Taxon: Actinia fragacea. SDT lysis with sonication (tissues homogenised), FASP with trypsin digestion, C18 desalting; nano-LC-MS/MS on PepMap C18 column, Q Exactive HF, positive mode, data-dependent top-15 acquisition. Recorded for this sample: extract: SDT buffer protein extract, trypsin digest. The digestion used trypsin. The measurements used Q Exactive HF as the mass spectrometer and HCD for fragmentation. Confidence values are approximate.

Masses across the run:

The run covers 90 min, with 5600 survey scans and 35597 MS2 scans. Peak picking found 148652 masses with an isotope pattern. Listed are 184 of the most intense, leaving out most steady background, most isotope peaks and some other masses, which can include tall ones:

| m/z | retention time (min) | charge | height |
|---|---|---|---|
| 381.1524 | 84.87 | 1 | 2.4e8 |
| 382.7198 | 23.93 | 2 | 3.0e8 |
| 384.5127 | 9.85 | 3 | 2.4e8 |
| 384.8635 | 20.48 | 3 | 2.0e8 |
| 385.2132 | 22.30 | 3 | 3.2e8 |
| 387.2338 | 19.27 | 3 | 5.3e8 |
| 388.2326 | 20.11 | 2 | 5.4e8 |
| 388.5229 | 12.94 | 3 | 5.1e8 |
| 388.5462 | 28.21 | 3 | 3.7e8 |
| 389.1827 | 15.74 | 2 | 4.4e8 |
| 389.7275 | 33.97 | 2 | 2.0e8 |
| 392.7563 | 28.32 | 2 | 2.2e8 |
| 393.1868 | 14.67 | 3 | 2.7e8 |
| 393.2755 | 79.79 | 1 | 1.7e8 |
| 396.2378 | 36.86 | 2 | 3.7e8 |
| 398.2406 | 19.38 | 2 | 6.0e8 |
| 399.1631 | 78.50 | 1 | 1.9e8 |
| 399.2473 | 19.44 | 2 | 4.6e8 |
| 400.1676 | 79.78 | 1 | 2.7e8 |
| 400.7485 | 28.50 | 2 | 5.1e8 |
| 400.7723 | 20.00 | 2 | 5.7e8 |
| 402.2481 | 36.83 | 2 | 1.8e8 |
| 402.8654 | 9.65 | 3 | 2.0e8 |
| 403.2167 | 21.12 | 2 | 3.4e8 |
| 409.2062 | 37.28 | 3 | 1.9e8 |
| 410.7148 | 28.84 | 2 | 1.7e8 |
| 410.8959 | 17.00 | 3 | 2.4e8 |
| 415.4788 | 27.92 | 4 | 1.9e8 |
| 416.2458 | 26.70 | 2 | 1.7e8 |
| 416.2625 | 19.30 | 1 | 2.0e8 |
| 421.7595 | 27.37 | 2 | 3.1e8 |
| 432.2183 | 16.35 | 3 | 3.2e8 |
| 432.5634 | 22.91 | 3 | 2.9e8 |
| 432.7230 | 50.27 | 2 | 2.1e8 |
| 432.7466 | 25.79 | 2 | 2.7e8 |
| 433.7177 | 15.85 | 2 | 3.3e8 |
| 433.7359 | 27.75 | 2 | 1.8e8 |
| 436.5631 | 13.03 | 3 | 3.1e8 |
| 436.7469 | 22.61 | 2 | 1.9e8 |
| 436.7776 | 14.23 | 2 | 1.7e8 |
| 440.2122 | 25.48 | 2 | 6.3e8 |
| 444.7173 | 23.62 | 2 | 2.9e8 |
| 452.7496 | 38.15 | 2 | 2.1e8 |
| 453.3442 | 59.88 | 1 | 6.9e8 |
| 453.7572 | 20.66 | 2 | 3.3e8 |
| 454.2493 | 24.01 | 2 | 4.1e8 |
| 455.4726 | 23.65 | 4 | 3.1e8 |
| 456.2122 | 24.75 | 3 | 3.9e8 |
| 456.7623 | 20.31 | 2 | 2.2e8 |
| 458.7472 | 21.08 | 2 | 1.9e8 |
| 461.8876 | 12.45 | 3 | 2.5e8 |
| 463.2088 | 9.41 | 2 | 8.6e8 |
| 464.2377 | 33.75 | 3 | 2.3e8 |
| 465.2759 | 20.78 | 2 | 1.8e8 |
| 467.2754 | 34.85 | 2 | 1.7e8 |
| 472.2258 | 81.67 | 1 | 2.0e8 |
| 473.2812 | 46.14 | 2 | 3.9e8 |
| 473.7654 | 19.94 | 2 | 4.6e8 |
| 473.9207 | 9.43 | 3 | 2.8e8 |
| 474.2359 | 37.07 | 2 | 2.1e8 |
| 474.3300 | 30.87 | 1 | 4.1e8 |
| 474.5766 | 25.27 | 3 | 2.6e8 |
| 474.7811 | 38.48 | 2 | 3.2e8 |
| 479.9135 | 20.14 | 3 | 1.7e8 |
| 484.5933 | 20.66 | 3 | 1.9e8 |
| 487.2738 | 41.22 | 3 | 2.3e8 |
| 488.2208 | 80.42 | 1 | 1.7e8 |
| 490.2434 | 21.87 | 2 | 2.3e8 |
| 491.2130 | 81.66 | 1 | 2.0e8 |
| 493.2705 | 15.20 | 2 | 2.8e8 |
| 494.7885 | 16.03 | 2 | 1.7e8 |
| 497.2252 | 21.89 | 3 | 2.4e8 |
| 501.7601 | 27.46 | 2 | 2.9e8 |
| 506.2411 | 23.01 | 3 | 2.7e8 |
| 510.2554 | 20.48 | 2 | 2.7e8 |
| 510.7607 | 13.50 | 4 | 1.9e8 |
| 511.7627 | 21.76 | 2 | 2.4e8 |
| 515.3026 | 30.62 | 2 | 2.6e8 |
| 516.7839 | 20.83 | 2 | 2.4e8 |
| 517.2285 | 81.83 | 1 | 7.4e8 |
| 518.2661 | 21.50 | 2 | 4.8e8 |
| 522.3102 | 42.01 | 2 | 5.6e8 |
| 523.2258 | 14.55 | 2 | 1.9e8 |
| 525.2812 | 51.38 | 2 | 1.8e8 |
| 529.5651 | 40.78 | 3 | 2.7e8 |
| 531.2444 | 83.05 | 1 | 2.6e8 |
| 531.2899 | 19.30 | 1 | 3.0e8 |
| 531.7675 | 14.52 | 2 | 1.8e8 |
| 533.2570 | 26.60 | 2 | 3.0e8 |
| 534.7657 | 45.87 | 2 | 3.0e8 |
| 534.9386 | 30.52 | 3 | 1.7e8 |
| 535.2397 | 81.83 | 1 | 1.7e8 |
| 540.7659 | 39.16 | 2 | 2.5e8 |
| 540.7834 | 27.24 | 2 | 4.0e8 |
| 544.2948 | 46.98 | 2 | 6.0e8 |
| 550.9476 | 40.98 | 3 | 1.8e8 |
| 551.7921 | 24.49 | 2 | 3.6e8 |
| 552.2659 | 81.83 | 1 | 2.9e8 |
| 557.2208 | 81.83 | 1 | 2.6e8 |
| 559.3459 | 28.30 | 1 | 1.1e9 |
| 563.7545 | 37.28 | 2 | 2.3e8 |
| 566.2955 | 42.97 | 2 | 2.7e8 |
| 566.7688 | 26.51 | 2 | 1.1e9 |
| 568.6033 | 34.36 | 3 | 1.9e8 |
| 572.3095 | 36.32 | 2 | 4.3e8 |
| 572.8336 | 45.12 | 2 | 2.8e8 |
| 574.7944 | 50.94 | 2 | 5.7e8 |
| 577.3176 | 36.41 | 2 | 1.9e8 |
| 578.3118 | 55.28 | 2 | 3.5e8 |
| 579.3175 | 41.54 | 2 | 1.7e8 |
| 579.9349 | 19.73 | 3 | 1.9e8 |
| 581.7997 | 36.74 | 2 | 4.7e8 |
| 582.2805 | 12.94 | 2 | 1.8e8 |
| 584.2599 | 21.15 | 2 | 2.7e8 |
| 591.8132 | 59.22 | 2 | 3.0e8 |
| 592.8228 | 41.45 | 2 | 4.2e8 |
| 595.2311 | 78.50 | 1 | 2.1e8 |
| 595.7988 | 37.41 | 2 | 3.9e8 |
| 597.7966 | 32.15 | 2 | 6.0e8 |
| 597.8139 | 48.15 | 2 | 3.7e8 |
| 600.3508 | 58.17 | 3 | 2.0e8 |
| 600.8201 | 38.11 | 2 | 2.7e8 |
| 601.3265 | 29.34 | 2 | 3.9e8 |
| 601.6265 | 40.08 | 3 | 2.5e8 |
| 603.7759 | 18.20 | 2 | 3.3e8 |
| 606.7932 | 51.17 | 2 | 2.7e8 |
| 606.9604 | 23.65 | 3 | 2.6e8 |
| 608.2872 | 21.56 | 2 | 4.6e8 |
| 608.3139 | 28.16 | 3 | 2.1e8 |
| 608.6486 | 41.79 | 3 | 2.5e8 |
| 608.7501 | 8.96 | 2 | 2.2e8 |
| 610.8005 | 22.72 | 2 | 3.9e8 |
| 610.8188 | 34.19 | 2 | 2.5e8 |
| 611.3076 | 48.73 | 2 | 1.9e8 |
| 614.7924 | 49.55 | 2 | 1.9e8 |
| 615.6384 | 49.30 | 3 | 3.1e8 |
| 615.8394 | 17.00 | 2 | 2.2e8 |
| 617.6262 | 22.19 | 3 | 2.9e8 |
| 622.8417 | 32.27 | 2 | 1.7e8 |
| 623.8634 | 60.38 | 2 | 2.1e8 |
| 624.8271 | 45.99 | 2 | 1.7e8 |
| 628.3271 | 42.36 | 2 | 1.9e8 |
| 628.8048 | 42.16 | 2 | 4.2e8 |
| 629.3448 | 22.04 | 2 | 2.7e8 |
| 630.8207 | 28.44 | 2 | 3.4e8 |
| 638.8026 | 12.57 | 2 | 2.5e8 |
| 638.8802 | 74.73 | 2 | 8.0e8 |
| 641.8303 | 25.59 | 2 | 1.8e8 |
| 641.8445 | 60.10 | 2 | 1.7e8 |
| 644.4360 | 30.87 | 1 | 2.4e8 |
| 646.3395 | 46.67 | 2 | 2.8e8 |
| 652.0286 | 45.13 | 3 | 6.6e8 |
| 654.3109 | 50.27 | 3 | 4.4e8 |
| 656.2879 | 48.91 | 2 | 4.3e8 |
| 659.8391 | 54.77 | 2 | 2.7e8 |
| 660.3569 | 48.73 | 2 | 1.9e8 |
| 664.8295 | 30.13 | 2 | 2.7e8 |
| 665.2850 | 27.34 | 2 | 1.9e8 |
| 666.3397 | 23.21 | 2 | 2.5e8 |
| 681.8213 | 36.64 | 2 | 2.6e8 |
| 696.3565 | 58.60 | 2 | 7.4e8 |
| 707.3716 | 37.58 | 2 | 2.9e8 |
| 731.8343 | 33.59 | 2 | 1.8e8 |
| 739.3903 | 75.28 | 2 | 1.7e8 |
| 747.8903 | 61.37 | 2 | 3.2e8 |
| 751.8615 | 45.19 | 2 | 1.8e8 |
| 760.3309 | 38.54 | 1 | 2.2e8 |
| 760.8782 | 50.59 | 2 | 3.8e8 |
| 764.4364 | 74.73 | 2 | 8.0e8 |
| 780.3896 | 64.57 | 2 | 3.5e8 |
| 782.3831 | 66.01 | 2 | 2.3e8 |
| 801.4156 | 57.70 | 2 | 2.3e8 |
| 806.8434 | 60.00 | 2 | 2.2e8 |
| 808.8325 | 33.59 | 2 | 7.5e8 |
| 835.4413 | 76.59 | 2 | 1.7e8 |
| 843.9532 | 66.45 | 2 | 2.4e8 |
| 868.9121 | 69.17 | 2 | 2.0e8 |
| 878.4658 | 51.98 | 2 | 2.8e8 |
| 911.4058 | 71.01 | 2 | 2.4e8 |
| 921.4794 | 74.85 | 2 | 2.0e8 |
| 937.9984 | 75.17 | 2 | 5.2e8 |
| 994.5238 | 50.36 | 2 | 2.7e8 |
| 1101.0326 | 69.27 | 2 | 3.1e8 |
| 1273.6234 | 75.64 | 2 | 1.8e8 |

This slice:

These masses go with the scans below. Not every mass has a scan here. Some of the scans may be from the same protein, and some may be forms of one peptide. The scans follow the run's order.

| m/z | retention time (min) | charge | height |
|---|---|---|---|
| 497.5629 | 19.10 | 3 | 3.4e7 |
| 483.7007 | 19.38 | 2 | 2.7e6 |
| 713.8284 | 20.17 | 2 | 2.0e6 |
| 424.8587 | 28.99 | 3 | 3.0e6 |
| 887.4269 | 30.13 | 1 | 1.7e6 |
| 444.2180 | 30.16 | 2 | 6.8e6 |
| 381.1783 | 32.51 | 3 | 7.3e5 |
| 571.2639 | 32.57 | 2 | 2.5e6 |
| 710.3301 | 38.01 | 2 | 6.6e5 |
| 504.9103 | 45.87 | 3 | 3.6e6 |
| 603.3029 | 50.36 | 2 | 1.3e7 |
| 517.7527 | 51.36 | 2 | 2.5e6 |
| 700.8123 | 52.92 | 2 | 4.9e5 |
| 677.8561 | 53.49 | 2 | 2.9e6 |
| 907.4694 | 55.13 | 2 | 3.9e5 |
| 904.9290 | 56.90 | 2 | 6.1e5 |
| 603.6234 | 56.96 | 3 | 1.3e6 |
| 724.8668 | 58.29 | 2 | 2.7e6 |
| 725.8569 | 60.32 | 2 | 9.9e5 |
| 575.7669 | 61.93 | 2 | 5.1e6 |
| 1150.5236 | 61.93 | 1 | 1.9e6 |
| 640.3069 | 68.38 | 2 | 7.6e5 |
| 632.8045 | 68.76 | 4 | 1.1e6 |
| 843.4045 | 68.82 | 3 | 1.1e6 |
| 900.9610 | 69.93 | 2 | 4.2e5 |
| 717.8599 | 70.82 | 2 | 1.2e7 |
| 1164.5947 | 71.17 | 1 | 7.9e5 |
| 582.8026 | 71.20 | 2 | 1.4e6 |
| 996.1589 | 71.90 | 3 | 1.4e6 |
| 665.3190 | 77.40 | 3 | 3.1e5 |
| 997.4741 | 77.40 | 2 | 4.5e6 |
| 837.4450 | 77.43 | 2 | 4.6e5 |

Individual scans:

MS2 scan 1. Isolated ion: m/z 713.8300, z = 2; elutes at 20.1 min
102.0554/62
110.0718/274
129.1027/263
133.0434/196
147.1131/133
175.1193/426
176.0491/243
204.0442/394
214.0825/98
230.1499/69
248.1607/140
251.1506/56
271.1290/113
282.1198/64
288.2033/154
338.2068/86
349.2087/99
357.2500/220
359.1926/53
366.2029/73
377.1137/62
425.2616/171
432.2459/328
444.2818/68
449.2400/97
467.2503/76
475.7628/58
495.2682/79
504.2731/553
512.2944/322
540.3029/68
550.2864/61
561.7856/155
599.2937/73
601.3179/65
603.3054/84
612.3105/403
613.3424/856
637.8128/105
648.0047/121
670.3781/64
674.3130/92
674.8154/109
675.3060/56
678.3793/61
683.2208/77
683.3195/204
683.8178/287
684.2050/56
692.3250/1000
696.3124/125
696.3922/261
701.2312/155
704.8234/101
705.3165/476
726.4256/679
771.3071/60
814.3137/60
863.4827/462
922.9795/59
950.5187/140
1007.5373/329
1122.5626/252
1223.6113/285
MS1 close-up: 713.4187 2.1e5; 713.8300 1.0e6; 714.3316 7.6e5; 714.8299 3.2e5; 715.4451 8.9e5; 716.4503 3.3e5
Sequence: none found

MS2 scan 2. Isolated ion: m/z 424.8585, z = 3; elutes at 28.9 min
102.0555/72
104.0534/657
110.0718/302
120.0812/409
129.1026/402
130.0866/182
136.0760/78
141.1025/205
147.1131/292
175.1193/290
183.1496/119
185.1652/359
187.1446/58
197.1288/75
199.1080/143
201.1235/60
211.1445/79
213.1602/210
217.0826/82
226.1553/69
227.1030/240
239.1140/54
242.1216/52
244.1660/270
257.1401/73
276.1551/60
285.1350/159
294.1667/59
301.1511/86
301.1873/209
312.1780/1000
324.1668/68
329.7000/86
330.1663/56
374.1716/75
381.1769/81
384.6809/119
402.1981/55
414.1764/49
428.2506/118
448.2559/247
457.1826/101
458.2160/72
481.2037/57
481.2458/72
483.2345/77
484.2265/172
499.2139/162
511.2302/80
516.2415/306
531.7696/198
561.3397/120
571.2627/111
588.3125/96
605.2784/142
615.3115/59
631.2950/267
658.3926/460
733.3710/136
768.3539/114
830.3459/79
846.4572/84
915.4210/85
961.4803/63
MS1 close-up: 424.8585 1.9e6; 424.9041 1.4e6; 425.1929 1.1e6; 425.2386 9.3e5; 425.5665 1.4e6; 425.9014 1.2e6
Sequence: MPEFHFGDHR, probability 0.99
Protein: GFP-like non-fluorescent chromoprotein FP595 (LOC116287602, A0A6P8H3W9, Actinia tenebrosa)
What each peak is: 175.12 [y1], 312.18 [y2], 484.23 [y4], 631.30 [y5], 768.35 [y6], 384.68 [y6++], 915.42 [y7], 458.22 [y7++], 571.26 [y9++], 381.18 [y9+++], 294.17 [y2-H2O], 374.17 [int PEF], 414.18 [int EFH], 457.18 [int HFGD], 511.23 [int PEFH], 102.06 [imm E], 104.05 [imm M], 110.07 [imm H], 120.08 [imm F]
Likely co-fragmented peptide: VLTDLKDDVEK, charge 3, m/z 425.57; its peaks: 147.11 [y1], 213.16 [b2], 276.16 [y2], 605.28 [y5], 733.37 [y6], 846.46 [y7], 961.48 [y8]

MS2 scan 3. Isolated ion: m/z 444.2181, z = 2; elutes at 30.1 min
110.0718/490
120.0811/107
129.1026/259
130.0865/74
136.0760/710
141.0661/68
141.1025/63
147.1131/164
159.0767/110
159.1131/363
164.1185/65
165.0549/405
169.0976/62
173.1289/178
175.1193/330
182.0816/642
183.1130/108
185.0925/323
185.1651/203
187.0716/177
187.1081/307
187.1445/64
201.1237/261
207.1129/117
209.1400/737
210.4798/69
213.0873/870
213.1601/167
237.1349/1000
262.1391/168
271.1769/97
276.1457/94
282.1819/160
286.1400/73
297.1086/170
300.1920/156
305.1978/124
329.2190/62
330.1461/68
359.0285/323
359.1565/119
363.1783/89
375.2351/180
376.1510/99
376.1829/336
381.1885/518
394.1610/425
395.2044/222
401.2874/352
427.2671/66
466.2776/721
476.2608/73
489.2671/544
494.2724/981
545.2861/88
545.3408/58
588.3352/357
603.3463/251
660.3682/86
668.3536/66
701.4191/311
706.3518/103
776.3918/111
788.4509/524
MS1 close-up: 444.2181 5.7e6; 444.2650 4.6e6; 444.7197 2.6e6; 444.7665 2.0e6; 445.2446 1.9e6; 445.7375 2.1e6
Sequence: HVSGIPDY, probability 0.98
Protein: GFP-like non-fluorescent chromoprotein FP595 (LOC116287602, A0A6P8H3W9, Actinia tenebrosa)
What each peak is: 182.08 [y1], 297.11 [y2], 394.16 [y3], 237.13 [b2], 381.19 [b4], 494.27 [b5], 706.35 [b7], 376.15 [y3-H2O], 363.18 [b4-H2O], 476.26 [b5-H2O], 209.14 [a2], 466.28 [a5], 110.07 [imm H], 136.08 [imm Y]

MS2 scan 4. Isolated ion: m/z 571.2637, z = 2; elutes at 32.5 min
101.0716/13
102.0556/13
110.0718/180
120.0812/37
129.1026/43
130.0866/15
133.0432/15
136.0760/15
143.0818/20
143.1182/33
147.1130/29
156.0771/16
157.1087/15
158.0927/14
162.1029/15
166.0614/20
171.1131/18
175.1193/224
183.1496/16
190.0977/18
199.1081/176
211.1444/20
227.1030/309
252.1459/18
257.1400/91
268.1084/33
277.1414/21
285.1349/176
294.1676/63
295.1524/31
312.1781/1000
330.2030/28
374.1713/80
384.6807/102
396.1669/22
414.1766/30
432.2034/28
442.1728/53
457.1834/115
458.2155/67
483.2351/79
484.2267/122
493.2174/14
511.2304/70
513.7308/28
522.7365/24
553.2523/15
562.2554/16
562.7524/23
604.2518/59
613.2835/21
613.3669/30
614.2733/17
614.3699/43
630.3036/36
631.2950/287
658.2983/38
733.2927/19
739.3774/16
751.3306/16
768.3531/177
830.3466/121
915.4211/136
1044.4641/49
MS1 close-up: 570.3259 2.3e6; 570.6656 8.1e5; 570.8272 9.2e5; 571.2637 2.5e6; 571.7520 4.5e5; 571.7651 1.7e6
Relative to scan 2, the neutral mass is about 131.04 Da lighter. Shared peaks include that scan's y1, y2, y4, y5, y6, y6++, y7 and y7++.
Sequence: PEFHFGDHR, probability 0.99
Protein: GFP-like non-fluorescent chromoprotein FP595 (LOC116287602, A0A6P8H3W9, Actinia tenebrosa)
What each peak is: 175.12 [y1], 312.18 [y2], 484.23 [y4], 631.30 [y5], 768.35 [y6], 384.68 [y6++], 915.42 [y7], 458.22 [y7++], 1044.46 [y8], 522.74 [y8++], 227.10 [b2], 374.17 [b3], 511.23 [b4], 658.30 [b5], 830.35 [b7], 157.11 [y1-H2O], 158.09 [y1-NH3], 294.17 [y2-H2O], 295.15 [y2-NH3], 613.28 [y5-H2O], 614.27 [y5-NH3], 751.33 [y6-NH3], 513.73 [y8-H2O++], 493.22 [b4-H2O], 199.11 [a2], 483.24 [a4], 630.30 [a5], 562.26 [precursor-H2O++], 562.75 [precursor-NH3++], 257.14 [int FH-CO], 285.13 [int FH], 396.17 [int EFH-H2O], 414.18 [int EFH], 432.20 [int FHF], 457.18 [int HFGD], 102.06 [imm E], 110.07 [imm H], 120.08 [imm F]

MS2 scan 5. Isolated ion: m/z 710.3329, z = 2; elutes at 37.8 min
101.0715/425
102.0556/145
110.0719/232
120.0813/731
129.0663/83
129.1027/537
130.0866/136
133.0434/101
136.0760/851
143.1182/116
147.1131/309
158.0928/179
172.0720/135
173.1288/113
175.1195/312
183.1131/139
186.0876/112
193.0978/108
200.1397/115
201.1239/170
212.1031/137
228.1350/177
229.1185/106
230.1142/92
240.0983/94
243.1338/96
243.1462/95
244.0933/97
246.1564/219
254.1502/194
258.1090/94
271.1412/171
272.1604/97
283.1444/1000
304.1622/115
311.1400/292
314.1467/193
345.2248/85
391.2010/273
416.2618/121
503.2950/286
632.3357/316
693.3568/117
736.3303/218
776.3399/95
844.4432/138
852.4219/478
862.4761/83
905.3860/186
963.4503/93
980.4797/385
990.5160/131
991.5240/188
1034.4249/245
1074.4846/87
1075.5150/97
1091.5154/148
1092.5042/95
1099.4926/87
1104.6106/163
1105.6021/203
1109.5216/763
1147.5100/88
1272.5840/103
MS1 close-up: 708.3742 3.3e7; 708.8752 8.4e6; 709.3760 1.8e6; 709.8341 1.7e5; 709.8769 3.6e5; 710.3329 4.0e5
Sequence: FYEQYE[Carbamidomethyl]SAVAR, probability 0.30 or something else, probability 0.70
Protein: GFP-like non-fluorescent chromoprotein FP595 (LOC116287602, A0A6P8H3W9, Actinia tenebrosa), if the peptide is right
What each peak is: 175.12 [y1], 246.16 [y2], 345.22 [y3], 416.26 [y4], 503.30 [y5], 852.42 [y7], 980.48 [y8], 1109.52 [y9], 1272.58 [y10], 311.14 [b2], 158.09 [y1-NH3], 243.15 [y5-H2O++], 963.45 [y8-NH3], 1091.52 [y9-H2O], 1092.50 [y9-NH3], 283.14 [a2], 230.11 [int EQ-CO], 240.10 [int EQ-H2O], 258.11 [int EQ], 101.07 [imm Q], 102.06 [imm E], 120.08 [imm F], 136.08 [imm Y]

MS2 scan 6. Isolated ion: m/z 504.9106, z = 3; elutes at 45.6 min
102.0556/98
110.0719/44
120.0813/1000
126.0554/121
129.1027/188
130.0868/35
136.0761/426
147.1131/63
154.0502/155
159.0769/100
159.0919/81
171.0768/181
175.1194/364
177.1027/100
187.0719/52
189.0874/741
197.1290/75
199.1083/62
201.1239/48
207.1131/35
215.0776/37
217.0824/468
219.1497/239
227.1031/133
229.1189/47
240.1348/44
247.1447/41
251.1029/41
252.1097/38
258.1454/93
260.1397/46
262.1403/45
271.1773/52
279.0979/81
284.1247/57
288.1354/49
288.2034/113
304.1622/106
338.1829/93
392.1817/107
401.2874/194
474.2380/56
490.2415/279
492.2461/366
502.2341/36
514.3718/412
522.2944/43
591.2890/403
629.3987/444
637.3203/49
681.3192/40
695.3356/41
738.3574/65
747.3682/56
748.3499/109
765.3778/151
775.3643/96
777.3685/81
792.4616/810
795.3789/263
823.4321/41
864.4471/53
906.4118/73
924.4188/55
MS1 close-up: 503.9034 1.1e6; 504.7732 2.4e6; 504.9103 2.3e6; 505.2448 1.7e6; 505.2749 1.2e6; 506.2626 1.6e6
Sequence: KESFPEGFTWER, probability 0.99
Protein: GFP-like non-fluorescent chromoprotein FP595 (LOC116287602, A0A6P8H3W9, Actinia tenebrosa)
What each peak is: 175.12 [y1], 304.16 [y2], 490.24 [y3], 591.29 [y4], 738.36 [y5], 795.38 [y6], 924.42 [y7], 258.15 [b2], 492.25 [b4], 775.36 [b7], 777.37 [y6-H2O], 906.41 [y7-H2O], 502.23 [y8-H2O++], 240.13 [b2-H2O], 474.24 [b4-H2O], 747.37 [a7], 284.12 [int PEG], 102.06 [imm E], 120.08 [imm F], 159.09 [imm W]

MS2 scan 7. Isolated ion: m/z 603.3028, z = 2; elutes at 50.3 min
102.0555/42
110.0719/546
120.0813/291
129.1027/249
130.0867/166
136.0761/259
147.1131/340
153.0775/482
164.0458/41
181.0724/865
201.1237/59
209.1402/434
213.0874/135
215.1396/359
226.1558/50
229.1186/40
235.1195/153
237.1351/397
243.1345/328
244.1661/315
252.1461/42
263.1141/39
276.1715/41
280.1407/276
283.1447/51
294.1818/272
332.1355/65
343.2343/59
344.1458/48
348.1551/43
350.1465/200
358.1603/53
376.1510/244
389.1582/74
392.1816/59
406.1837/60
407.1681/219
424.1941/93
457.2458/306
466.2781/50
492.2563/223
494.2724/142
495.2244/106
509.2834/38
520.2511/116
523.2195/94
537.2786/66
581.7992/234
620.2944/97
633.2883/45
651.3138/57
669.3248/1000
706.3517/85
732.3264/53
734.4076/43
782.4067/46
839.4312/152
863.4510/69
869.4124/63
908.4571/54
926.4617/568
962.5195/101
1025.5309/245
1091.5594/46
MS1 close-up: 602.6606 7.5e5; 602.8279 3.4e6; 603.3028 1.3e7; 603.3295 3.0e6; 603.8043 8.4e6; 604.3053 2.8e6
Sequence: [Carbamyl]-HVSGIPDYFK, probability 0.90
Protein: GFP-like non-fluorescent chromoprotein FP595 (LOC116287602, A0A6P8H3W9, Actinia tenebrosa)
What each peak is: 147.11 [y1], 294.18 [y2], 457.25 [y3], 669.32 [y5], 782.41 [y6], 839.43 [y7], 926.46 [y8], 1025.53 [y9], 181.07 [b1], 280.14 [b2], 424.19 [b4], 537.28 [b5], 129.10 [y1-H2O], 130.09 [y1-NH3], 276.17 [y2-H2O], 651.31 [y5-H2O], 908.46 [y8-H2O], 406.18 [b4-H2O], 153.08 [a1], 252.15 [a2], 509.28 [a5], 213.09 [int PD], 376.15 [int PDY], 523.22 [int PDYF], 110.07 [imm H], 120.08 [imm F], 136.08 [imm Y]

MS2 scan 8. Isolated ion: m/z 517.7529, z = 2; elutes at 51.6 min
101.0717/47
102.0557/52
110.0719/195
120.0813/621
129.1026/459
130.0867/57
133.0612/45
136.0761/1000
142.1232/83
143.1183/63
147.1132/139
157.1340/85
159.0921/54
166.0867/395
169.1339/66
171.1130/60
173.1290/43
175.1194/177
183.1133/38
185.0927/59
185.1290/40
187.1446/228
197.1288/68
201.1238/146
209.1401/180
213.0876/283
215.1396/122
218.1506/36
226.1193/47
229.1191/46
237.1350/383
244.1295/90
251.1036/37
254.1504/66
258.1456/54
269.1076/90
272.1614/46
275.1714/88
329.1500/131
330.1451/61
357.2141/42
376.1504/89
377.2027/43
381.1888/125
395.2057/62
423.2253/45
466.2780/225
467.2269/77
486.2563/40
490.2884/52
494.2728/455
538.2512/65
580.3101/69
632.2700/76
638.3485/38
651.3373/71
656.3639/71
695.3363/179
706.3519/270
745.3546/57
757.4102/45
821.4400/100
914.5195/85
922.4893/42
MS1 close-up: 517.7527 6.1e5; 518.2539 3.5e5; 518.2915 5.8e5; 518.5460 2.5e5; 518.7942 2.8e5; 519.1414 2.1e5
Against scan 3, this peptide measures about 147.07 Da heavier. Recurring here: scan 3's b2, b4, b5 and b7. Moved by the same mass: that scan's y1 to 329.15 (y2 here).
Sequence: HVSGIPDYF, probability 0.98
Protein: GFP-like non-fluorescent chromoprotein FP595 (LOC116287602, A0A6P8H3W9, Actinia tenebrosa)
What each peak is: 166.09 [y1], 329.15 [y2], 237.14 [b2], 381.19 [b4], 494.27 [b5], 706.35 [b7], 209.14 [a2], 466.28 [a5], 143.12 [int GI-CO], 171.11 [int GI], 185.09 [int PD-CO], 213.09 [int PD], 226.12 [int VSG-H2O], 244.13 [int VSG], 258.15 [int SGI], 357.21 [int VSGI], 376.15 [int PDY], 110.07 [imm H], 120.08 [imm F], 136.08 [imm Y]

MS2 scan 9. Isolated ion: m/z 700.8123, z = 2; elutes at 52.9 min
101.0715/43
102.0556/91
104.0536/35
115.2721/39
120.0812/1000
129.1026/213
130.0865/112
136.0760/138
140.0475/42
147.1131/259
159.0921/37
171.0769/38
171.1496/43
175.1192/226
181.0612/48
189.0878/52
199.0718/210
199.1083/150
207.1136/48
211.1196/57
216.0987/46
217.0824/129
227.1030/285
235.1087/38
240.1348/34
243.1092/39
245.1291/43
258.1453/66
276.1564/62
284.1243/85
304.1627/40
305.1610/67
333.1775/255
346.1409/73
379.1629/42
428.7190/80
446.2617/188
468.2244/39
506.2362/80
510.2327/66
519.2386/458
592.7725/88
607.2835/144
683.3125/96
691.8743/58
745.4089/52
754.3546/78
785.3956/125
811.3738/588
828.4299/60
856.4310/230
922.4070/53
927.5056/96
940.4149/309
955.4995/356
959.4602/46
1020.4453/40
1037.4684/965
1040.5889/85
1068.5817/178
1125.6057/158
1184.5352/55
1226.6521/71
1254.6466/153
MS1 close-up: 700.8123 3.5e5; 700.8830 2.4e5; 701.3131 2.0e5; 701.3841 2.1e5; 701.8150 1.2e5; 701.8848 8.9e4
Sequence: ESFPEGFTW[Oxidation]ER, probability 0.90
Protein: GFP-like non-fluorescent chromoprotein FP595 (LOC116287602, A0A6P8H3W9, Actinia tenebrosa)
What each peak is: 175.12 [y1], 304.16 [y2], 506.24 [y3], 607.28 [y4], 754.35 [y5], 811.37 [y6], 940.41 [y7], 1037.47 [y8], 519.24 [y8++], 1184.54 [y9], 592.77 [y9++], 217.08 [b2], 922.41 [y7-H2O], 1020.45 [y8-NH3], 510.23 [y8-H2O++], 199.07 [b2-H2O], 346.14 [b3-H2O], 102.06 [a1], 189.09 [a2], 199.11 [int PE-CO], 207.11 [int SF-CO], 227.10 [int PE], 235.11 [int SF], 245.13 [int FP], 284.12 [int PEG], 120.08 [imm F], 159.09 [imm W]

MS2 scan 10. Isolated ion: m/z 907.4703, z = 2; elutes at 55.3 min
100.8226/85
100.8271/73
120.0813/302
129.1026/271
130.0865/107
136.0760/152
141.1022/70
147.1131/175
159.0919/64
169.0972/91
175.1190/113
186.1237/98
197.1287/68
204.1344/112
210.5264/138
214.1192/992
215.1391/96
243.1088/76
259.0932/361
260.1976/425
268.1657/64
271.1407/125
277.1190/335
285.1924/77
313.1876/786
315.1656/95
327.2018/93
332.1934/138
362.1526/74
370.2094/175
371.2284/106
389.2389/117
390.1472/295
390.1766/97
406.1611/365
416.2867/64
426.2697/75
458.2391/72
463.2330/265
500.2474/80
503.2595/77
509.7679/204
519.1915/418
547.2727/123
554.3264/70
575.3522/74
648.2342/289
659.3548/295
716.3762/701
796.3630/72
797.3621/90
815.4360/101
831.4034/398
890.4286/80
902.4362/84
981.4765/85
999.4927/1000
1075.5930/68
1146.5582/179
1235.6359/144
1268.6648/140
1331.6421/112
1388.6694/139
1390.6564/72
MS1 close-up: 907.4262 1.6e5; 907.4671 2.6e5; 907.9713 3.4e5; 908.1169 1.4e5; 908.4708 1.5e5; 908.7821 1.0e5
Sequence: VNVIGANFPANGPVM[Oxidation]QR[Methyl], probability 0.40 or VNVIGANFPANGP[Oxidation]VMQR[Methyl], probability 0.05 or something else, probability 0.55
Protein: GFP-like non-fluorescent chromoprotein FP595 (LOC116287602, A0A6P8H3W9, Actinia tenebrosa), if the peptide is right
What each peak is under the best match: 831.40 [y7], 902.44 [y8], 999.49 [y9], 500.25 [y9++], 1146.56 [y10], 1331.64 [y12], 1388.67 [y13], 214.12 [b2], 313.19 [b3], 426.27 [b4], 554.33 [b6], 815.44 [b8], 186.12 [a2], 285.19 [a3], 243.11 [int GAN], 327.20 [int NVI], 390.18 [int GANF], 120.08 [imm F]

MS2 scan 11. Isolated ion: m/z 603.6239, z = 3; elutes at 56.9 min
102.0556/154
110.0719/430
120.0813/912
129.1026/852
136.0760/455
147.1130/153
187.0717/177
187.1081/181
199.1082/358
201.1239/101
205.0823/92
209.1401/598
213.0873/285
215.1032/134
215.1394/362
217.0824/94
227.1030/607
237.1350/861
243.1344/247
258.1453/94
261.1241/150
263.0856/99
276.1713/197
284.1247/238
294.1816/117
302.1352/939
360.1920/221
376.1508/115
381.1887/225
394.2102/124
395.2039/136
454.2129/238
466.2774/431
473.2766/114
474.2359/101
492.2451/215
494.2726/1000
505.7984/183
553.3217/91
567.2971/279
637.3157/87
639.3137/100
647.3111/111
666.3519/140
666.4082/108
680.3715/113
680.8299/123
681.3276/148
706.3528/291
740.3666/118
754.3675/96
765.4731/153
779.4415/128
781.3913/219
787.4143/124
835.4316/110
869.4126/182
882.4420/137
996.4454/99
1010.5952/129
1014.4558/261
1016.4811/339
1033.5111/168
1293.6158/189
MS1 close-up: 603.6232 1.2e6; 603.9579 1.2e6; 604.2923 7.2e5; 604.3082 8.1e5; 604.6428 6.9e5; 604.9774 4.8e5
Relative to scan 8, the neutral mass is about 774.36 Da heavier. Shared peaks include that scan's b2, b4, b5 and b7.
Sequence: HVSGIPDYFKESFPEG, probability 0.99
Protein: GFP-like non-fluorescent chromoprotein FP595 (LOC116287602, A0A6P8H3W9, Actinia tenebrosa)
What each peak is: 205.08 [y2], 302.14 [y3], 237.14 [b2], 381.19 [b4], 494.27 [b5], 706.35 [b7], 869.41 [b8], 1016.48 [b9], 637.32 [b11++], 680.83 [b12++], 754.37 [b13++], 187.07 [y2-H2O], 284.12 [y3-H2O], 209.14 [a2], 466.28 [a5], 187.11 [int VS], 199.11 [int PE-CO], 213.09 [int PD], 217.08 [int ES], 227.10 [int PE], 258.15 [int KE], 276.17 [int FK], 376.15 [int PDY], 492.25 [int FKES], 102.06 [imm E], 110.07 [imm H], 120.08 [imm F], 136.08 [imm Y], 681.33 [b12++ isotope]

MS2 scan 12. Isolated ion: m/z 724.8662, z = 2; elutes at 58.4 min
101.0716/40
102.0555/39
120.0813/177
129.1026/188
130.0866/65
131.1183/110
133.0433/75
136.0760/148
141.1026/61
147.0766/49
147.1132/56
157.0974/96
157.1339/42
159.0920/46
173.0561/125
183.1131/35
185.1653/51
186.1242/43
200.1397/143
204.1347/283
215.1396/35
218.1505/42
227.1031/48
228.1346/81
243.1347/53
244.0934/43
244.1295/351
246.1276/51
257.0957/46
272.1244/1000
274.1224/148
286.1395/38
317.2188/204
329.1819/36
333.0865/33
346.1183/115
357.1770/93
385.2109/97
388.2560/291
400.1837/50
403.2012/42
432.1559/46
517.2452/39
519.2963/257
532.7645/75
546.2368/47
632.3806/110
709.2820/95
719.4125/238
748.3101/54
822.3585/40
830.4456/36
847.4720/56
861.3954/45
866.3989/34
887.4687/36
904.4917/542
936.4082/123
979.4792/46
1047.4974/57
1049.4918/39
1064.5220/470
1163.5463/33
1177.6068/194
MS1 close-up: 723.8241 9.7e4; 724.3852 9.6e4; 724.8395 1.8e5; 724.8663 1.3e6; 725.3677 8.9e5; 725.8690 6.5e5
Sequence: unassigned

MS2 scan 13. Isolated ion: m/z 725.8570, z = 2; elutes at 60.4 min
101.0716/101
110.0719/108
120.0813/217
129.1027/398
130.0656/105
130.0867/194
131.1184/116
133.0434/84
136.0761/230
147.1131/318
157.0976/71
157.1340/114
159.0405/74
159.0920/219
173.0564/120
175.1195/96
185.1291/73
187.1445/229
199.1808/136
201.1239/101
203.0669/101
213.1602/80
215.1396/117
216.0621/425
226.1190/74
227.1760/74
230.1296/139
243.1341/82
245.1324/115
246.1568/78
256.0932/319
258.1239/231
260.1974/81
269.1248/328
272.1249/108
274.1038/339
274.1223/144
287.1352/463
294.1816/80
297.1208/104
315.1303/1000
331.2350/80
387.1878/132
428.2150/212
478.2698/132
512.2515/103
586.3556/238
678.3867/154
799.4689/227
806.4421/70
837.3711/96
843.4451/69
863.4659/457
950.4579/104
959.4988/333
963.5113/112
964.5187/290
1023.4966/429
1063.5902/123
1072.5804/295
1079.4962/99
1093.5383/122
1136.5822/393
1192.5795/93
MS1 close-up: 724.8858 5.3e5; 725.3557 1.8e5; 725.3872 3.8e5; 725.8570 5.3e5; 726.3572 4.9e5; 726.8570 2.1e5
Sequence: [Carbamyl]-DGVLC[Carbamidomethyl]GQSLM[Oxidation]ALK, probability 0.85 or something else, probability 0.15
Protein: GFP-like non-fluorescent chromoprotein FP595 (LOC116287602, A0A6P8H3W9, Actinia tenebrosa)
What each peak is: 147.11 [y1], 260.20 [y2], 331.24 [y3], 478.27 [y4], 678.39 [y6], 806.44 [y7], 863.47 [y8], 1023.50 [y9], 512.25 [y9++], 1136.58 [y10], 159.04 [b1], 216.06 [b2], 315.13 [b3], 428.22 [b4], 129.10 [y1-H2O], 130.09 [y1-NH3], 799.47 [y8-CH4SO], 959.50 [y9-CH4SO], 1072.58 [y10-CH4SO], 297.12 [b3-H2O], 287.14 [a3], 101.07 [imm Q], 133.04 [imm C(cam)]

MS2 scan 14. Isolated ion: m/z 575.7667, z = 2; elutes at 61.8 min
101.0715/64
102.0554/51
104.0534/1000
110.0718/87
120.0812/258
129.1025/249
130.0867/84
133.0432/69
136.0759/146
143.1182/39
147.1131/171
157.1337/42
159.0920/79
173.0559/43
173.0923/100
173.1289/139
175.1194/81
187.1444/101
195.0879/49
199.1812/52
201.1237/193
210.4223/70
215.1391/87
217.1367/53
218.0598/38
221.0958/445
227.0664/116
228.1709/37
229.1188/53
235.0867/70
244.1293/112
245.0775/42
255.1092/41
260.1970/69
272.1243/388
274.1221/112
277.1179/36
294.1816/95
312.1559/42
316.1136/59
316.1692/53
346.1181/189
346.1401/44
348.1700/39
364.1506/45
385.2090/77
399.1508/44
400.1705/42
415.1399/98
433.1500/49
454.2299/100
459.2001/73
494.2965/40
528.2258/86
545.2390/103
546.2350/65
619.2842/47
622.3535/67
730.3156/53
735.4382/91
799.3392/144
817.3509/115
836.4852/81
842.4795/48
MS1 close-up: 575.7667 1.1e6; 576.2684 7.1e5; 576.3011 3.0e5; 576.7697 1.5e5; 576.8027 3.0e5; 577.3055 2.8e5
Sequence: DGVLC[Carbamidomethyl]GQSLMA, probability 0.99
Protein: GFP-like non-fluorescent chromoprotein FP595 (LOC116287602, A0A6P8H3W9, Actinia tenebrosa)
What each peak is: 221.10 [y2], 173.06 [b2], 272.12 [b3], 385.21 [b4], 545.24 [b5], 730.32 [b7], 817.35 [b8], 316.17 [y3-H2O], 799.34 [b8-H2O], 244.13 [a3], 346.12 [int C[Carbamidomethyl]GQ], 433.15 [int C[Carbamidomethyl]GQS], 459.20 [int LC[Carbamidomethyl]GQ], 101.07 [imm Q], 104.05 [imm M], 133.04 [imm C(cam)]

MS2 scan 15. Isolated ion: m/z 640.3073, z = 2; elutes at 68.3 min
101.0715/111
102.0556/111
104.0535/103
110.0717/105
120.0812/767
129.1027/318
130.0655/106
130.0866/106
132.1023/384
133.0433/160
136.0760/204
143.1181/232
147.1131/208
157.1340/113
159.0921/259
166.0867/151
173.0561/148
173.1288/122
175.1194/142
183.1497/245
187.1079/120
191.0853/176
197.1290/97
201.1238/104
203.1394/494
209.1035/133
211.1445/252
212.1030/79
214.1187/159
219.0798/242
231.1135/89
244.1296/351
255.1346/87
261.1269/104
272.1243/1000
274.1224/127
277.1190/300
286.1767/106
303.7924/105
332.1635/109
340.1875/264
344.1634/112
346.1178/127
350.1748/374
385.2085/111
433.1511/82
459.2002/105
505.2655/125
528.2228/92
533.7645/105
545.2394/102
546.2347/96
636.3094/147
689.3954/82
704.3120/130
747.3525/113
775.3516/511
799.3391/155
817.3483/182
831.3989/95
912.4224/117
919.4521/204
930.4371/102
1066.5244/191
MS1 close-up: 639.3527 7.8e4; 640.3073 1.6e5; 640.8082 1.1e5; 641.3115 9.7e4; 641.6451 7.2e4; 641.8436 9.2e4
Relative to scan 14, this peptide measures about 129.08 Da heavier. The peaks in common include that scan's b2, b3, b4, b5 and b8. Shifted by that mass: scan 14's y2 to 350.17 (y3 here).
Sequence: DGVLC[Carbamidomethyl]GQSLM[Oxidation]AL, probability 0.99
Protein: GFP-like non-fluorescent chromoprotein FP595 (LOC116287602, A0A6P8H3W9, Actinia tenebrosa)
What each peak is: 132.10 [y1], 203.14 [y2], 350.17 [y3], 173.06 [b2], 272.12 [b3], 385.21 [b4], 545.24 [b5], 817.35 [b8], 930.44 [b9], 286.18 [y3-CH4SO], 332.16 [y3-H2O], 831.40 [y8-CH4SO], 799.34 [b8-H2O], 912.42 [b9-H2O], 244.13 [a3], 346.12 [int C[Carbamidomethyl]GQ], 433.15 [int C[Carbamidomethyl]GQS], 459.20 [int LC[Carbamidomethyl]GQ], 101.07 [imm Q], 104.05 [imm M], 133.04 [imm C(cam)]

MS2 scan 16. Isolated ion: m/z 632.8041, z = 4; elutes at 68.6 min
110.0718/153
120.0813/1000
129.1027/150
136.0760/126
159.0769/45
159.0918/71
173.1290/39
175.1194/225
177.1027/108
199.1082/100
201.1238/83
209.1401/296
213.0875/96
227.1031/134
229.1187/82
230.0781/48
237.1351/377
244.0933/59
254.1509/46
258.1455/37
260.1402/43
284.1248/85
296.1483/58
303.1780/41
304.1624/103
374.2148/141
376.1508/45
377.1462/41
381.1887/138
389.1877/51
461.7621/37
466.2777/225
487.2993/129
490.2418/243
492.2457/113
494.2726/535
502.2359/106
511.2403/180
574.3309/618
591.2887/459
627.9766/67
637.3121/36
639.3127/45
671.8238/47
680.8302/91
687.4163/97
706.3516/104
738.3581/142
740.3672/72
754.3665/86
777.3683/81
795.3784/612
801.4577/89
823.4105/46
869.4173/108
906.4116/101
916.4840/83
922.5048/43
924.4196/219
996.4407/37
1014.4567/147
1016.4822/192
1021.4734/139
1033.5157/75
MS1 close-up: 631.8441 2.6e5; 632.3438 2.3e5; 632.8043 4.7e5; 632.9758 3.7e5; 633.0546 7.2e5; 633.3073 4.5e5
Compared with scan 11, the neutral mass is about 719.34 Da heavier. Shared peaks include scan 11's b4, b5, b7, b8, b9, b11++, b12++ and b13++. Moved by the same mass: that scan's y2 to 924.42 (y7 here), y3 to 1021.47 (y8 here).
Sequence: HVSGIPDYFKESFPEGFTWER, probability 0.99
Protein: GFP-like non-fluorescent chromoprotein FP595 (LOC116287602, A0A6P8H3W9, Actinia tenebrosa)
What each peak is: 175.12 [y1], 304.16 [y2], 490.24 [y3], 591.29 [y4], 296.15 [y4++], 738.36 [y5], 795.38 [y6], 924.42 [y7], 1021.47 [y8], 511.24 [y8++], 237.14 [b2], 381.19 [b4], 494.27 [b5], 706.35 [b7], 869.42 [b8], 1016.48 [b9], 637.31 [b11++], 680.83 [b12++], 754.37 [b13++], 777.37 [y6-H2O], 389.19 [y6-H2O++], 906.41 [y7-H2O], 502.24 [y8-H2O++], 671.82 [b12-H2O++], 209.14 [a2], 466.28 [a5], 199.11 [int PE-CO], 213.09 [int PD], 227.10 [int PE], 258.15 [int KE], 284.12 [int PEG], 376.15 [int PDY], 492.25 [int FKES], 110.07 [imm H], 120.08 [imm F], 136.08 [imm Y], 159.09 [imm W]

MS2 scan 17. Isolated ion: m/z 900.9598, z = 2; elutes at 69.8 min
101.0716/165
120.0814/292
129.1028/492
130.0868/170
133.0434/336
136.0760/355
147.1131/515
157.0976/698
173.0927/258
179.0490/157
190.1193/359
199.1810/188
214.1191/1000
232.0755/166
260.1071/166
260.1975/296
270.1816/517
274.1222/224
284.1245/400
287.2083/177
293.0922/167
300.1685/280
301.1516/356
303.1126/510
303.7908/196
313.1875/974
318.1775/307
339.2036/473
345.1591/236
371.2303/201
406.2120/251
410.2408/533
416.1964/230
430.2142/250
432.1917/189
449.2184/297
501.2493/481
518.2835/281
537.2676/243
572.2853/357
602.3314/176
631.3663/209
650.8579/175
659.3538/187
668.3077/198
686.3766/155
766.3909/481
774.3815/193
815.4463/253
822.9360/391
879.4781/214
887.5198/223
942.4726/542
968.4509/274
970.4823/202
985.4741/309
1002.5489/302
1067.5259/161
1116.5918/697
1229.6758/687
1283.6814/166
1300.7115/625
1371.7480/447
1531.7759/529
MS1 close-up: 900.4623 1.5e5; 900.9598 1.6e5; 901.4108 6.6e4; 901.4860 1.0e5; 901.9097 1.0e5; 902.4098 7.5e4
Sequence: none found

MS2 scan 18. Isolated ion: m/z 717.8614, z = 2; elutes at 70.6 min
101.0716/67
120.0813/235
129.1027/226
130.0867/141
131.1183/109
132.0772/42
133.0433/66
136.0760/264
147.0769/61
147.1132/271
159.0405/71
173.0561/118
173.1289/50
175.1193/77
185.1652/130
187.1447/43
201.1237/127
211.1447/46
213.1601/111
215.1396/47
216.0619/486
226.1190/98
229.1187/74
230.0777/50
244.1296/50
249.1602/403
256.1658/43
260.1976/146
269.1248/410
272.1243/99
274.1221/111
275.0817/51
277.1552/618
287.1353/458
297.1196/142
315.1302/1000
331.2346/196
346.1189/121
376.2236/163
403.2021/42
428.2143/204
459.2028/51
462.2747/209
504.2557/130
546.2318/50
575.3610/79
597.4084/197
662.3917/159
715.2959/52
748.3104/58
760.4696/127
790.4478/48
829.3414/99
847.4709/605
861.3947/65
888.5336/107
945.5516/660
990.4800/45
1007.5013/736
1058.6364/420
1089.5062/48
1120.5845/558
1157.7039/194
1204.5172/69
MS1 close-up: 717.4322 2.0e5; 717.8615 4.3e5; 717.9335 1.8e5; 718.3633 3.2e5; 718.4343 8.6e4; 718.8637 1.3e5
Relative to scan 13, this peptide measures about 15.99 Da lighter. The peaks in common include that scan's b1, b2, b3, b4, y1, y2 and y3. Moved by the same mass: that scan's y4 to 462.27, y6 to 662.39, y7 to 790.45, y8 to 847.47, y9 to 1007.50.
Sequence: [Carbamyl]-DGVLC[Carbamidomethyl]GQSLMALK, probability 0.85 or something else, probability 0.15
Protein: GFP-like non-fluorescent chromoprotein FP595 (LOC116287602, A0A6P8H3W9, Actinia tenebrosa)
What each peak is: 147.11 [y1], 260.20 [y2], 331.23 [y3], 462.27 [y4], 575.36 [y5], 662.39 [y6], 790.45 [y7], 847.47 [y8], 1007.50 [y9], 504.26 [y9++], 1120.58 [y10], 159.04 [b1], 216.06 [b2], 315.13 [b3], 428.21 [b4], 129.10 [y1-H2O], 130.09 [y1-NH3], 990.48 [y9-NH3], 297.12 [b3-H2O], 287.14 [a3], 173.13 [int SL-CO], 185.17 [int VL-CO], 201.12 [int SL], 213.16 [int VL], 274.12 [int LC[Carbamidomethyl]], 346.12 [int C[Carbamidomethyl]GQ], 403.20 [int SLMA], 459.20 [int LC[Carbamidomethyl]GQ], 101.07 [imm Q], 133.04 [imm C(cam)]

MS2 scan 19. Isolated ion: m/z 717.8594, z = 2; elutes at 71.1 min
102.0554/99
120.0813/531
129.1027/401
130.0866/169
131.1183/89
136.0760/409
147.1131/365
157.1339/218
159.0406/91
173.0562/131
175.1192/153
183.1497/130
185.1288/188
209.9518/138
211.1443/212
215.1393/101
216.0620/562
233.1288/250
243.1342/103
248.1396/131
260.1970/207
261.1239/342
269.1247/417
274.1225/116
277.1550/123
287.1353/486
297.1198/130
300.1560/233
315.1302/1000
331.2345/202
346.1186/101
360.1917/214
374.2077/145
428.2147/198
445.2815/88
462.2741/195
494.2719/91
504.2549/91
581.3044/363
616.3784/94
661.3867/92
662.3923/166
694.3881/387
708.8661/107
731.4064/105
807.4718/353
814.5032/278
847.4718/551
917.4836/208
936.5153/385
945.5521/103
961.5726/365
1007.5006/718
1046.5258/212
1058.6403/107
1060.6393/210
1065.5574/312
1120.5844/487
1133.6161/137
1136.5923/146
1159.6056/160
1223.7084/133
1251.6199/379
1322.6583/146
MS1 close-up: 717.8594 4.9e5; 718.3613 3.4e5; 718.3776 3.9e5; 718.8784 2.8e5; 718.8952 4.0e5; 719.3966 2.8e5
The same precursor as scan 18. Shared peaks include that scan's y2, y3, y4, y6, y8, y9, y9++ and y10.
Sequence: [Carbamyl]-DGVLC[Carbamidomethyl]GQSLMALK, probability 0.85 or something else, probability 0.15
Protein: GFP-like non-fluorescent chromoprotein FP595 (LOC116287602, A0A6P8H3W9, Actinia tenebrosa)
What each peak is: 147.11 [y1], 260.20 [y2], 331.23 [y3], 462.27 [y4], 662.39 [y6], 847.47 [y8], 1007.50 [y9], 504.25 [y9++], 1120.58 [y10], 159.04 [b1], 216.06 [b2], 315.13 [b3], 428.21 [b4], 129.10 [y1-H2O], 130.09 [y1-NH3], 297.12 [b3-H2O], 287.14 [a3], 346.12 [int C[Carbamidomethyl]GQ]

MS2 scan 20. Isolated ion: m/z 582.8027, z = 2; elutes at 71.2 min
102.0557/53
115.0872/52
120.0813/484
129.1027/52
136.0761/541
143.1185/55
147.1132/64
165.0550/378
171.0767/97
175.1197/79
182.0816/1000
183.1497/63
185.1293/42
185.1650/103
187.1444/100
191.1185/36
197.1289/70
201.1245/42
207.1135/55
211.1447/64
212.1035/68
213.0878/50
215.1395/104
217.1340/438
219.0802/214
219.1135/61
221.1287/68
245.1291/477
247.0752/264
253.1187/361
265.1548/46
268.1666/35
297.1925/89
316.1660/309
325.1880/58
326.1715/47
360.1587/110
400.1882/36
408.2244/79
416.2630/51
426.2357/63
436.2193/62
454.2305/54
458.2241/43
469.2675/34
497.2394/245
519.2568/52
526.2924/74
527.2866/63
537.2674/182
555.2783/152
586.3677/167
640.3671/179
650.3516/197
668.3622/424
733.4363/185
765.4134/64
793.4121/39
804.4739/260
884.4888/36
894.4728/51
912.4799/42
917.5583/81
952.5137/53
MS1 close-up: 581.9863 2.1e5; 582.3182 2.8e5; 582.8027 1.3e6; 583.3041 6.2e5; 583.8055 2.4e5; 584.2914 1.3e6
Sequence: ITEGGPLPFAY, probability 0.99
Protein: GFP-like non-fluorescent chromoprotein FP595 (LOC116287602, A0A6P8H3W9, Actinia tenebrosa)
What each peak is: 182.08 [y1], 253.12 [y2], 400.19 [y3], 497.24 [y4], 215.14 [b2], 458.22 [b5], 555.28 [b6], 668.36 [b7], 765.41 [b8], 912.48 [b9], 197.13 [b2-H2O], 326.17 [b3-H2O], 537.27 [b6-H2O], 650.35 [b7-H2O], 894.47 [b9-H2O], 187.14 [a2], 527.29 [a6], 640.37 [a7], 884.49 [a9], 183.15 [int PL-CO], 191.12 [int FA-CO], 211.14 [int PL], 212.10 [int GGP], 217.13 [int PF-CO], 219.11 [int FA], 245.13 [int PF], 268.17 [int GPL], 316.17 [int PFA], 325.19 [int GGPL], 102.06 [imm E], 120.08 [imm F], 136.08 [imm Y]

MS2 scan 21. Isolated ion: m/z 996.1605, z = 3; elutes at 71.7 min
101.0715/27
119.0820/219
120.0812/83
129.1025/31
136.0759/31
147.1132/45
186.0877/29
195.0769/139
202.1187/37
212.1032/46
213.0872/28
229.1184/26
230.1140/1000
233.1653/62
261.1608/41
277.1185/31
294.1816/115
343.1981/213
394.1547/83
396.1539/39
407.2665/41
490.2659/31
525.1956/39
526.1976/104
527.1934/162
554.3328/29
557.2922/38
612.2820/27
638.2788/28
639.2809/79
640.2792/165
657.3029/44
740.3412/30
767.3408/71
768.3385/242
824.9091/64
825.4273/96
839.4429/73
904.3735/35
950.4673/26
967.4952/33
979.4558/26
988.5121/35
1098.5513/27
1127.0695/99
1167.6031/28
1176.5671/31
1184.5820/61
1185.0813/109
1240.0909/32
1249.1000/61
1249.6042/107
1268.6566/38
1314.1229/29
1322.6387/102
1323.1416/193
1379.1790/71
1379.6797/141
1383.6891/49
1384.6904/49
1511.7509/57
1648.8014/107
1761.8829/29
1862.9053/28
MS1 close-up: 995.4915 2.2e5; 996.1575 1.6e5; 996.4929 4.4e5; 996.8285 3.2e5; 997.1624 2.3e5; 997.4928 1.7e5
Sequence: TQIFEDGGYLTIHQDTSLQGNNFIFK, probability 0.99
Protein: GFP-like non-fluorescent chromoprotein FP595 (LOC116287602, A0A6P8H3W9, Actinia tenebrosa)
What each peak is: 147.11 [y1], 294.18 [y2], 407.27 [y3], 554.33 [y4], 839.44 [y7], 967.50 [y8], 1167.60 [y10], 1268.66 [y11], 1383.69 [y12], 1511.75 [y13], 1648.80 [y14], 824.91 [y14++], 1761.88 [y15], 988.51 [y17++], 1098.55 [y19++], 1127.07 [y20++], 1184.58 [y21++], 1249.10 [y22++], 1322.64 [y23++], 1379.18 [y24++], 230.11 [b2], 343.20 [b3], 490.27 [b4], 129.10 [y1-H2O], 950.47 [y8-NH3], 1240.09 [y22-H2O++], 1314.12 [y23-NH3++], 212.10 [b2-H2O], 213.09 [b2-NH3], 202.12 [a2], 186.09 [int QG], 233.17 [int IF-CO], 261.16 [int IF], 277.12 [int FE], 101.07 [imm Q], 120.08 [imm F], 136.08 [imm Y], 1185.08 [y21++ isotope], 1249.60 [y22++ isotope], 1323.14 [y23++ isotope], 1379.68 [y24++ isotope], 1384.69 [y12 isotope]

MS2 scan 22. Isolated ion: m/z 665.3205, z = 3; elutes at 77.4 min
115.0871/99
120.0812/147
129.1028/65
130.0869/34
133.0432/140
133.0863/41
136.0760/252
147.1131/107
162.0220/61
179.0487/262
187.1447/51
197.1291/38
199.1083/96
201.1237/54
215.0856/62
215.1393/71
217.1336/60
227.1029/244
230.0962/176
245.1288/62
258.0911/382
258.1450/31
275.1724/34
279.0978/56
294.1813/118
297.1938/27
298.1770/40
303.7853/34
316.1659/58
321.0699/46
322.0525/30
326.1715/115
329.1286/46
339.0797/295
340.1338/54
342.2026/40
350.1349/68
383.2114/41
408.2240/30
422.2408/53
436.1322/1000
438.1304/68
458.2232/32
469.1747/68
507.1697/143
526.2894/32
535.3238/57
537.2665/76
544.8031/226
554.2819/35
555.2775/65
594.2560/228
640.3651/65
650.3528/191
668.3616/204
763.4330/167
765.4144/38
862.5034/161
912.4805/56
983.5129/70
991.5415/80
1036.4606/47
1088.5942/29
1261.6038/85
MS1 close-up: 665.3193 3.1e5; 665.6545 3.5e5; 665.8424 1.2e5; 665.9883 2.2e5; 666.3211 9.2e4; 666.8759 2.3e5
Against scan 20, this peptide measures about 829.35 Da heavier. Shared peaks include that scan's b2, b5, b6, b7, b8 and b9.
Sequence: ITEGGPLPFAYDILAPC[Carbamidomethyl]C[Carbamidomethyl], probability 0.99
Protein: GFP-like non-fluorescent chromoprotein FP595 (LOC116287602, A0A6P8H3W9, Actinia tenebrosa)
What each peak is: 179.05 [y1], 339.08 [y2], 436.13 [y3], 507.17 [y4], 215.14 [b2], 458.22 [b5], 555.28 [b6], 668.36 [b7], 765.41 [b8], 912.48 [b9], 983.51 [b10], 1261.60 [b12], 321.07 [y2-H2O], 197.13 [b2-H2O], 326.17 [b3-H2O], 537.27 [b6-H2O], 650.35 [b7-H2O], 187.14 [a2], 640.37 [a7], 217.13 [int PF-CO], 230.10 [int PC[Carbamidomethyl]-CO], 245.13 [int PF], 258.09 [int PC[Carbamidomethyl]], 279.10 [int YD], 316.17 [int PFA], 329.13 [int APC[Carbamidomethyl]], 342.20 [int DIL], 350.13 [int AYD], 594.26 [int PFAYD], 120.08 [imm F], 133.04 [imm C(cam)], 136.08 [imm Y]

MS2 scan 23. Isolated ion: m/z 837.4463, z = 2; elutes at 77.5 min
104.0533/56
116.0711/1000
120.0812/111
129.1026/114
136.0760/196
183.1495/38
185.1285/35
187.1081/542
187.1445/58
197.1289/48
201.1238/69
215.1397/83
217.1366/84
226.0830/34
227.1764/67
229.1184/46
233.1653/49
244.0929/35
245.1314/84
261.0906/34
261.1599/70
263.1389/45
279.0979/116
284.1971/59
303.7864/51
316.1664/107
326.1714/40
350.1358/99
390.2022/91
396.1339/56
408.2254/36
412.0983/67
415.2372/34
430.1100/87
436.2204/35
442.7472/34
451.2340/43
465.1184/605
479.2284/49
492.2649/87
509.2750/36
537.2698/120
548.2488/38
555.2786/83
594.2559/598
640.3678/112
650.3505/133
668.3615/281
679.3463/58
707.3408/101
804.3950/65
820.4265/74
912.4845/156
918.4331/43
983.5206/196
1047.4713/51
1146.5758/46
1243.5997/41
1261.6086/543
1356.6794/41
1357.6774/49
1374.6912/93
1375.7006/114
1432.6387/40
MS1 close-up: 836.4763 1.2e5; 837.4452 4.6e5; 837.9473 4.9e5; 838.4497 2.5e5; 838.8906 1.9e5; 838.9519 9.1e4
Relative to scan 22, this peptide measures about 320.06 Da lighter. The two peak together, so the shorter may have broken off the longer in the ion source. Recurring here: that scan's b2, b6, b7, b9, b10 and b12. Shifted by that mass: that scan's y3 to 116.07 (y1 here), y4 to 187.11 (y2 here).
Sequence: ITEGGPLPFAYDILAP, probability 0.99
Protein: GFP-like non-fluorescent chromoprotein FP595 (LOC116287602, A0A6P8H3W9, Actinia tenebrosa)
What each peak is: 116.07 [y1], 187.11 [y2], 215.14 [b2], 555.28 [b6], 668.36 [b7], 912.48 [b9], 983.52 [b10], 1146.58 [b11], 1261.61 [b12], 1374.69 [b13], 197.13 [b2-H2O], 326.17 [b3-H2O], 537.27 [b6-H2O], 650.35 [b7-H2O], 1243.60 [b12-H2O], 1356.68 [b13-H2O], 187.14 [a2], 640.37 [a7], 185.13 [int LA], 201.12 [int DI-CO], 226.08 [int EGG-H2O], 227.18 [int IL], 229.12 [int DI], 244.09 [int EGG], 279.10 [int YD], 316.17 [int PFA], 350.14 [int AYD], 479.23 [int PFAY], 594.26 [int PFAYD], 707.34 [int PFAYDI], 120.08 [imm F], 136.08 [imm Y], 1357.68 [b13-H2O isotope], 1375.70 [b13 isotope]

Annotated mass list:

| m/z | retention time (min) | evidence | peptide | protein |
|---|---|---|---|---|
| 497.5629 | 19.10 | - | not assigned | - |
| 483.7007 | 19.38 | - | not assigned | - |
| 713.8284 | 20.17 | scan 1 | not assigned | - |
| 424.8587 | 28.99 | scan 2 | MPEFHFGDHR | GFP-like non-fluorescent chromoprotein FP595 (A0A6P8H3W9) |
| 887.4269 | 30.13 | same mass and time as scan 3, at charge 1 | HVSGIPDY | GFP-like non-fluorescent chromoprotein FP595 (A0A6P8H3W9) |
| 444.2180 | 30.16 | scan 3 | HVSGIPDY | GFP-like non-fluorescent chromoprotein FP595 (A0A6P8H3W9) |
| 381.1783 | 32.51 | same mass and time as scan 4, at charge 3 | PEFHFGDHR | GFP-like non-fluorescent chromoprotein FP595 (A0A6P8H3W9) |
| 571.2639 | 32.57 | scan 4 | PEFHFGDHR | GFP-like non-fluorescent chromoprotein FP595 (A0A6P8H3W9) |
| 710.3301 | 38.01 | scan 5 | FYEQYE[Carbamidomethyl]SAVAR (only a guess) | GFP-like non-fluorescent chromoprotein FP595 (A0A6P8H3W9), if the peptide is right |
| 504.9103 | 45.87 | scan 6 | KESFPEGFTWER | GFP-like non-fluorescent chromoprotein FP595 (A0A6P8H3W9) |
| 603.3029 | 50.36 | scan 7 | [Carbamyl]-HVSGIPDYFK | GFP-like non-fluorescent chromoprotein FP595 (A0A6P8H3W9) |
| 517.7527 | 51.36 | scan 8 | HVSGIPDYF | GFP-like non-fluorescent chromoprotein FP595 (A0A6P8H3W9) |
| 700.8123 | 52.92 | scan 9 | ESFPEGFTW[Oxidation]ER | GFP-like non-fluorescent chromoprotein FP595 (A0A6P8H3W9) |
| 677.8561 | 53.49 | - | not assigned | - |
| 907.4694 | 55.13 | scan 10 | VNVIGANFPANGPVM[Oxidation]QR[Methyl] (only a guess) | GFP-like non-fluorescent chromoprotein FP595 (A0A6P8H3W9), if the peptide is right |
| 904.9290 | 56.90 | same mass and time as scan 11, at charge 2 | HVSGIPDYFKESFPEG | GFP-like non-fluorescent chromoprotein FP595 (A0A6P8H3W9) |
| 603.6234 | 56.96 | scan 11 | HVSGIPDYFKESFPEG | GFP-like non-fluorescent chromoprotein FP595 (A0A6P8H3W9) |
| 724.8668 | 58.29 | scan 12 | not assigned | - |
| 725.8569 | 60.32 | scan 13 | [Carbamyl]-DGVLC[Carbamidomethyl]GQSLM[Oxidation]ALK | GFP-like non-fluorescent chromoprotein FP595 (A0A6P8H3W9) |
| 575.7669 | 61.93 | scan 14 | DGVLC[Carbamidomethyl]GQSLMA | GFP-like non-fluorescent chromoprotein FP595 (A0A6P8H3W9) |
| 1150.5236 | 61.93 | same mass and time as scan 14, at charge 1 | DGVLC[Carbamidomethyl]GQSLMA | GFP-like non-fluorescent chromoprotein FP595 (A0A6P8H3W9) |
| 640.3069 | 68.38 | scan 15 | DGVLC[Carbamidomethyl]GQSLM[Oxidation]AL | GFP-like non-fluorescent chromoprotein FP595 (A0A6P8H3W9) |
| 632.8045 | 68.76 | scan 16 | HVSGIPDYFKESFPEGFTWER | GFP-like non-fluorescent chromoprotein FP595 (A0A6P8H3W9) |
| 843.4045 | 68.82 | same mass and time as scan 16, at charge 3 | HVSGIPDYFKESFPEGFTWER | GFP-like non-fluorescent chromoprotein FP595 (A0A6P8H3W9) |
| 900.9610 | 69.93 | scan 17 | not assigned | - |
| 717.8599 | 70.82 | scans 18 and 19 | [Carbamyl]-DGVLC[Carbamidomethyl]GQSLMALK | GFP-like non-fluorescent chromoprotein FP595 (A0A6P8H3W9) |
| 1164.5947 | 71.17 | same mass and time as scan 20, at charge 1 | ITEGGPLPFAY | GFP-like non-fluorescent chromoprotein FP595 (A0A6P8H3W9) |
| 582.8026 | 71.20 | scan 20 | ITEGGPLPFAY | GFP-like non-fluorescent chromoprotein FP595 (A0A6P8H3W9) |
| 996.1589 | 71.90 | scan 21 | TQIFEDGGYLTIHQDTSLQGNNFIFK | GFP-like non-fluorescent chromoprotein FP595 (A0A6P8H3W9) |
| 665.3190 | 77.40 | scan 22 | ITEGGPLPFAYDILAPC[Carbamidomethyl]C[Carbamidomethyl] | GFP-like non-fluorescent chromoprotein FP595 (A0A6P8H3W9) |
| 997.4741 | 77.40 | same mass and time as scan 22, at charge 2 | ITEGGPLPFAYDILAPC[Carbamidomethyl]C[Carbamidomethyl] | GFP-like non-fluorescent chromoprotein FP595 (A0A6P8H3W9) |
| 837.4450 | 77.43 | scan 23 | ITEGGPLPFAYDILAP | GFP-like non-fluorescent chromoprotein FP595 (A0A6P8H3W9) |

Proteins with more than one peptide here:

- Scans 2, 3, 4, 6, 7, 8, 9, 11, 13, 14, 15, 16, 18, 19, 20, 21, 22 and 23: 16 peptides of GFP-like non-fluorescent chromoprotein FP595 (LOC116287602, A0A6P8H3W9, Actinia tenebrosa). These scans cover residues 45-62, 72-118, 151-163 and 189-198 of its 231 residues. Scans 5 and 10 may belong here too.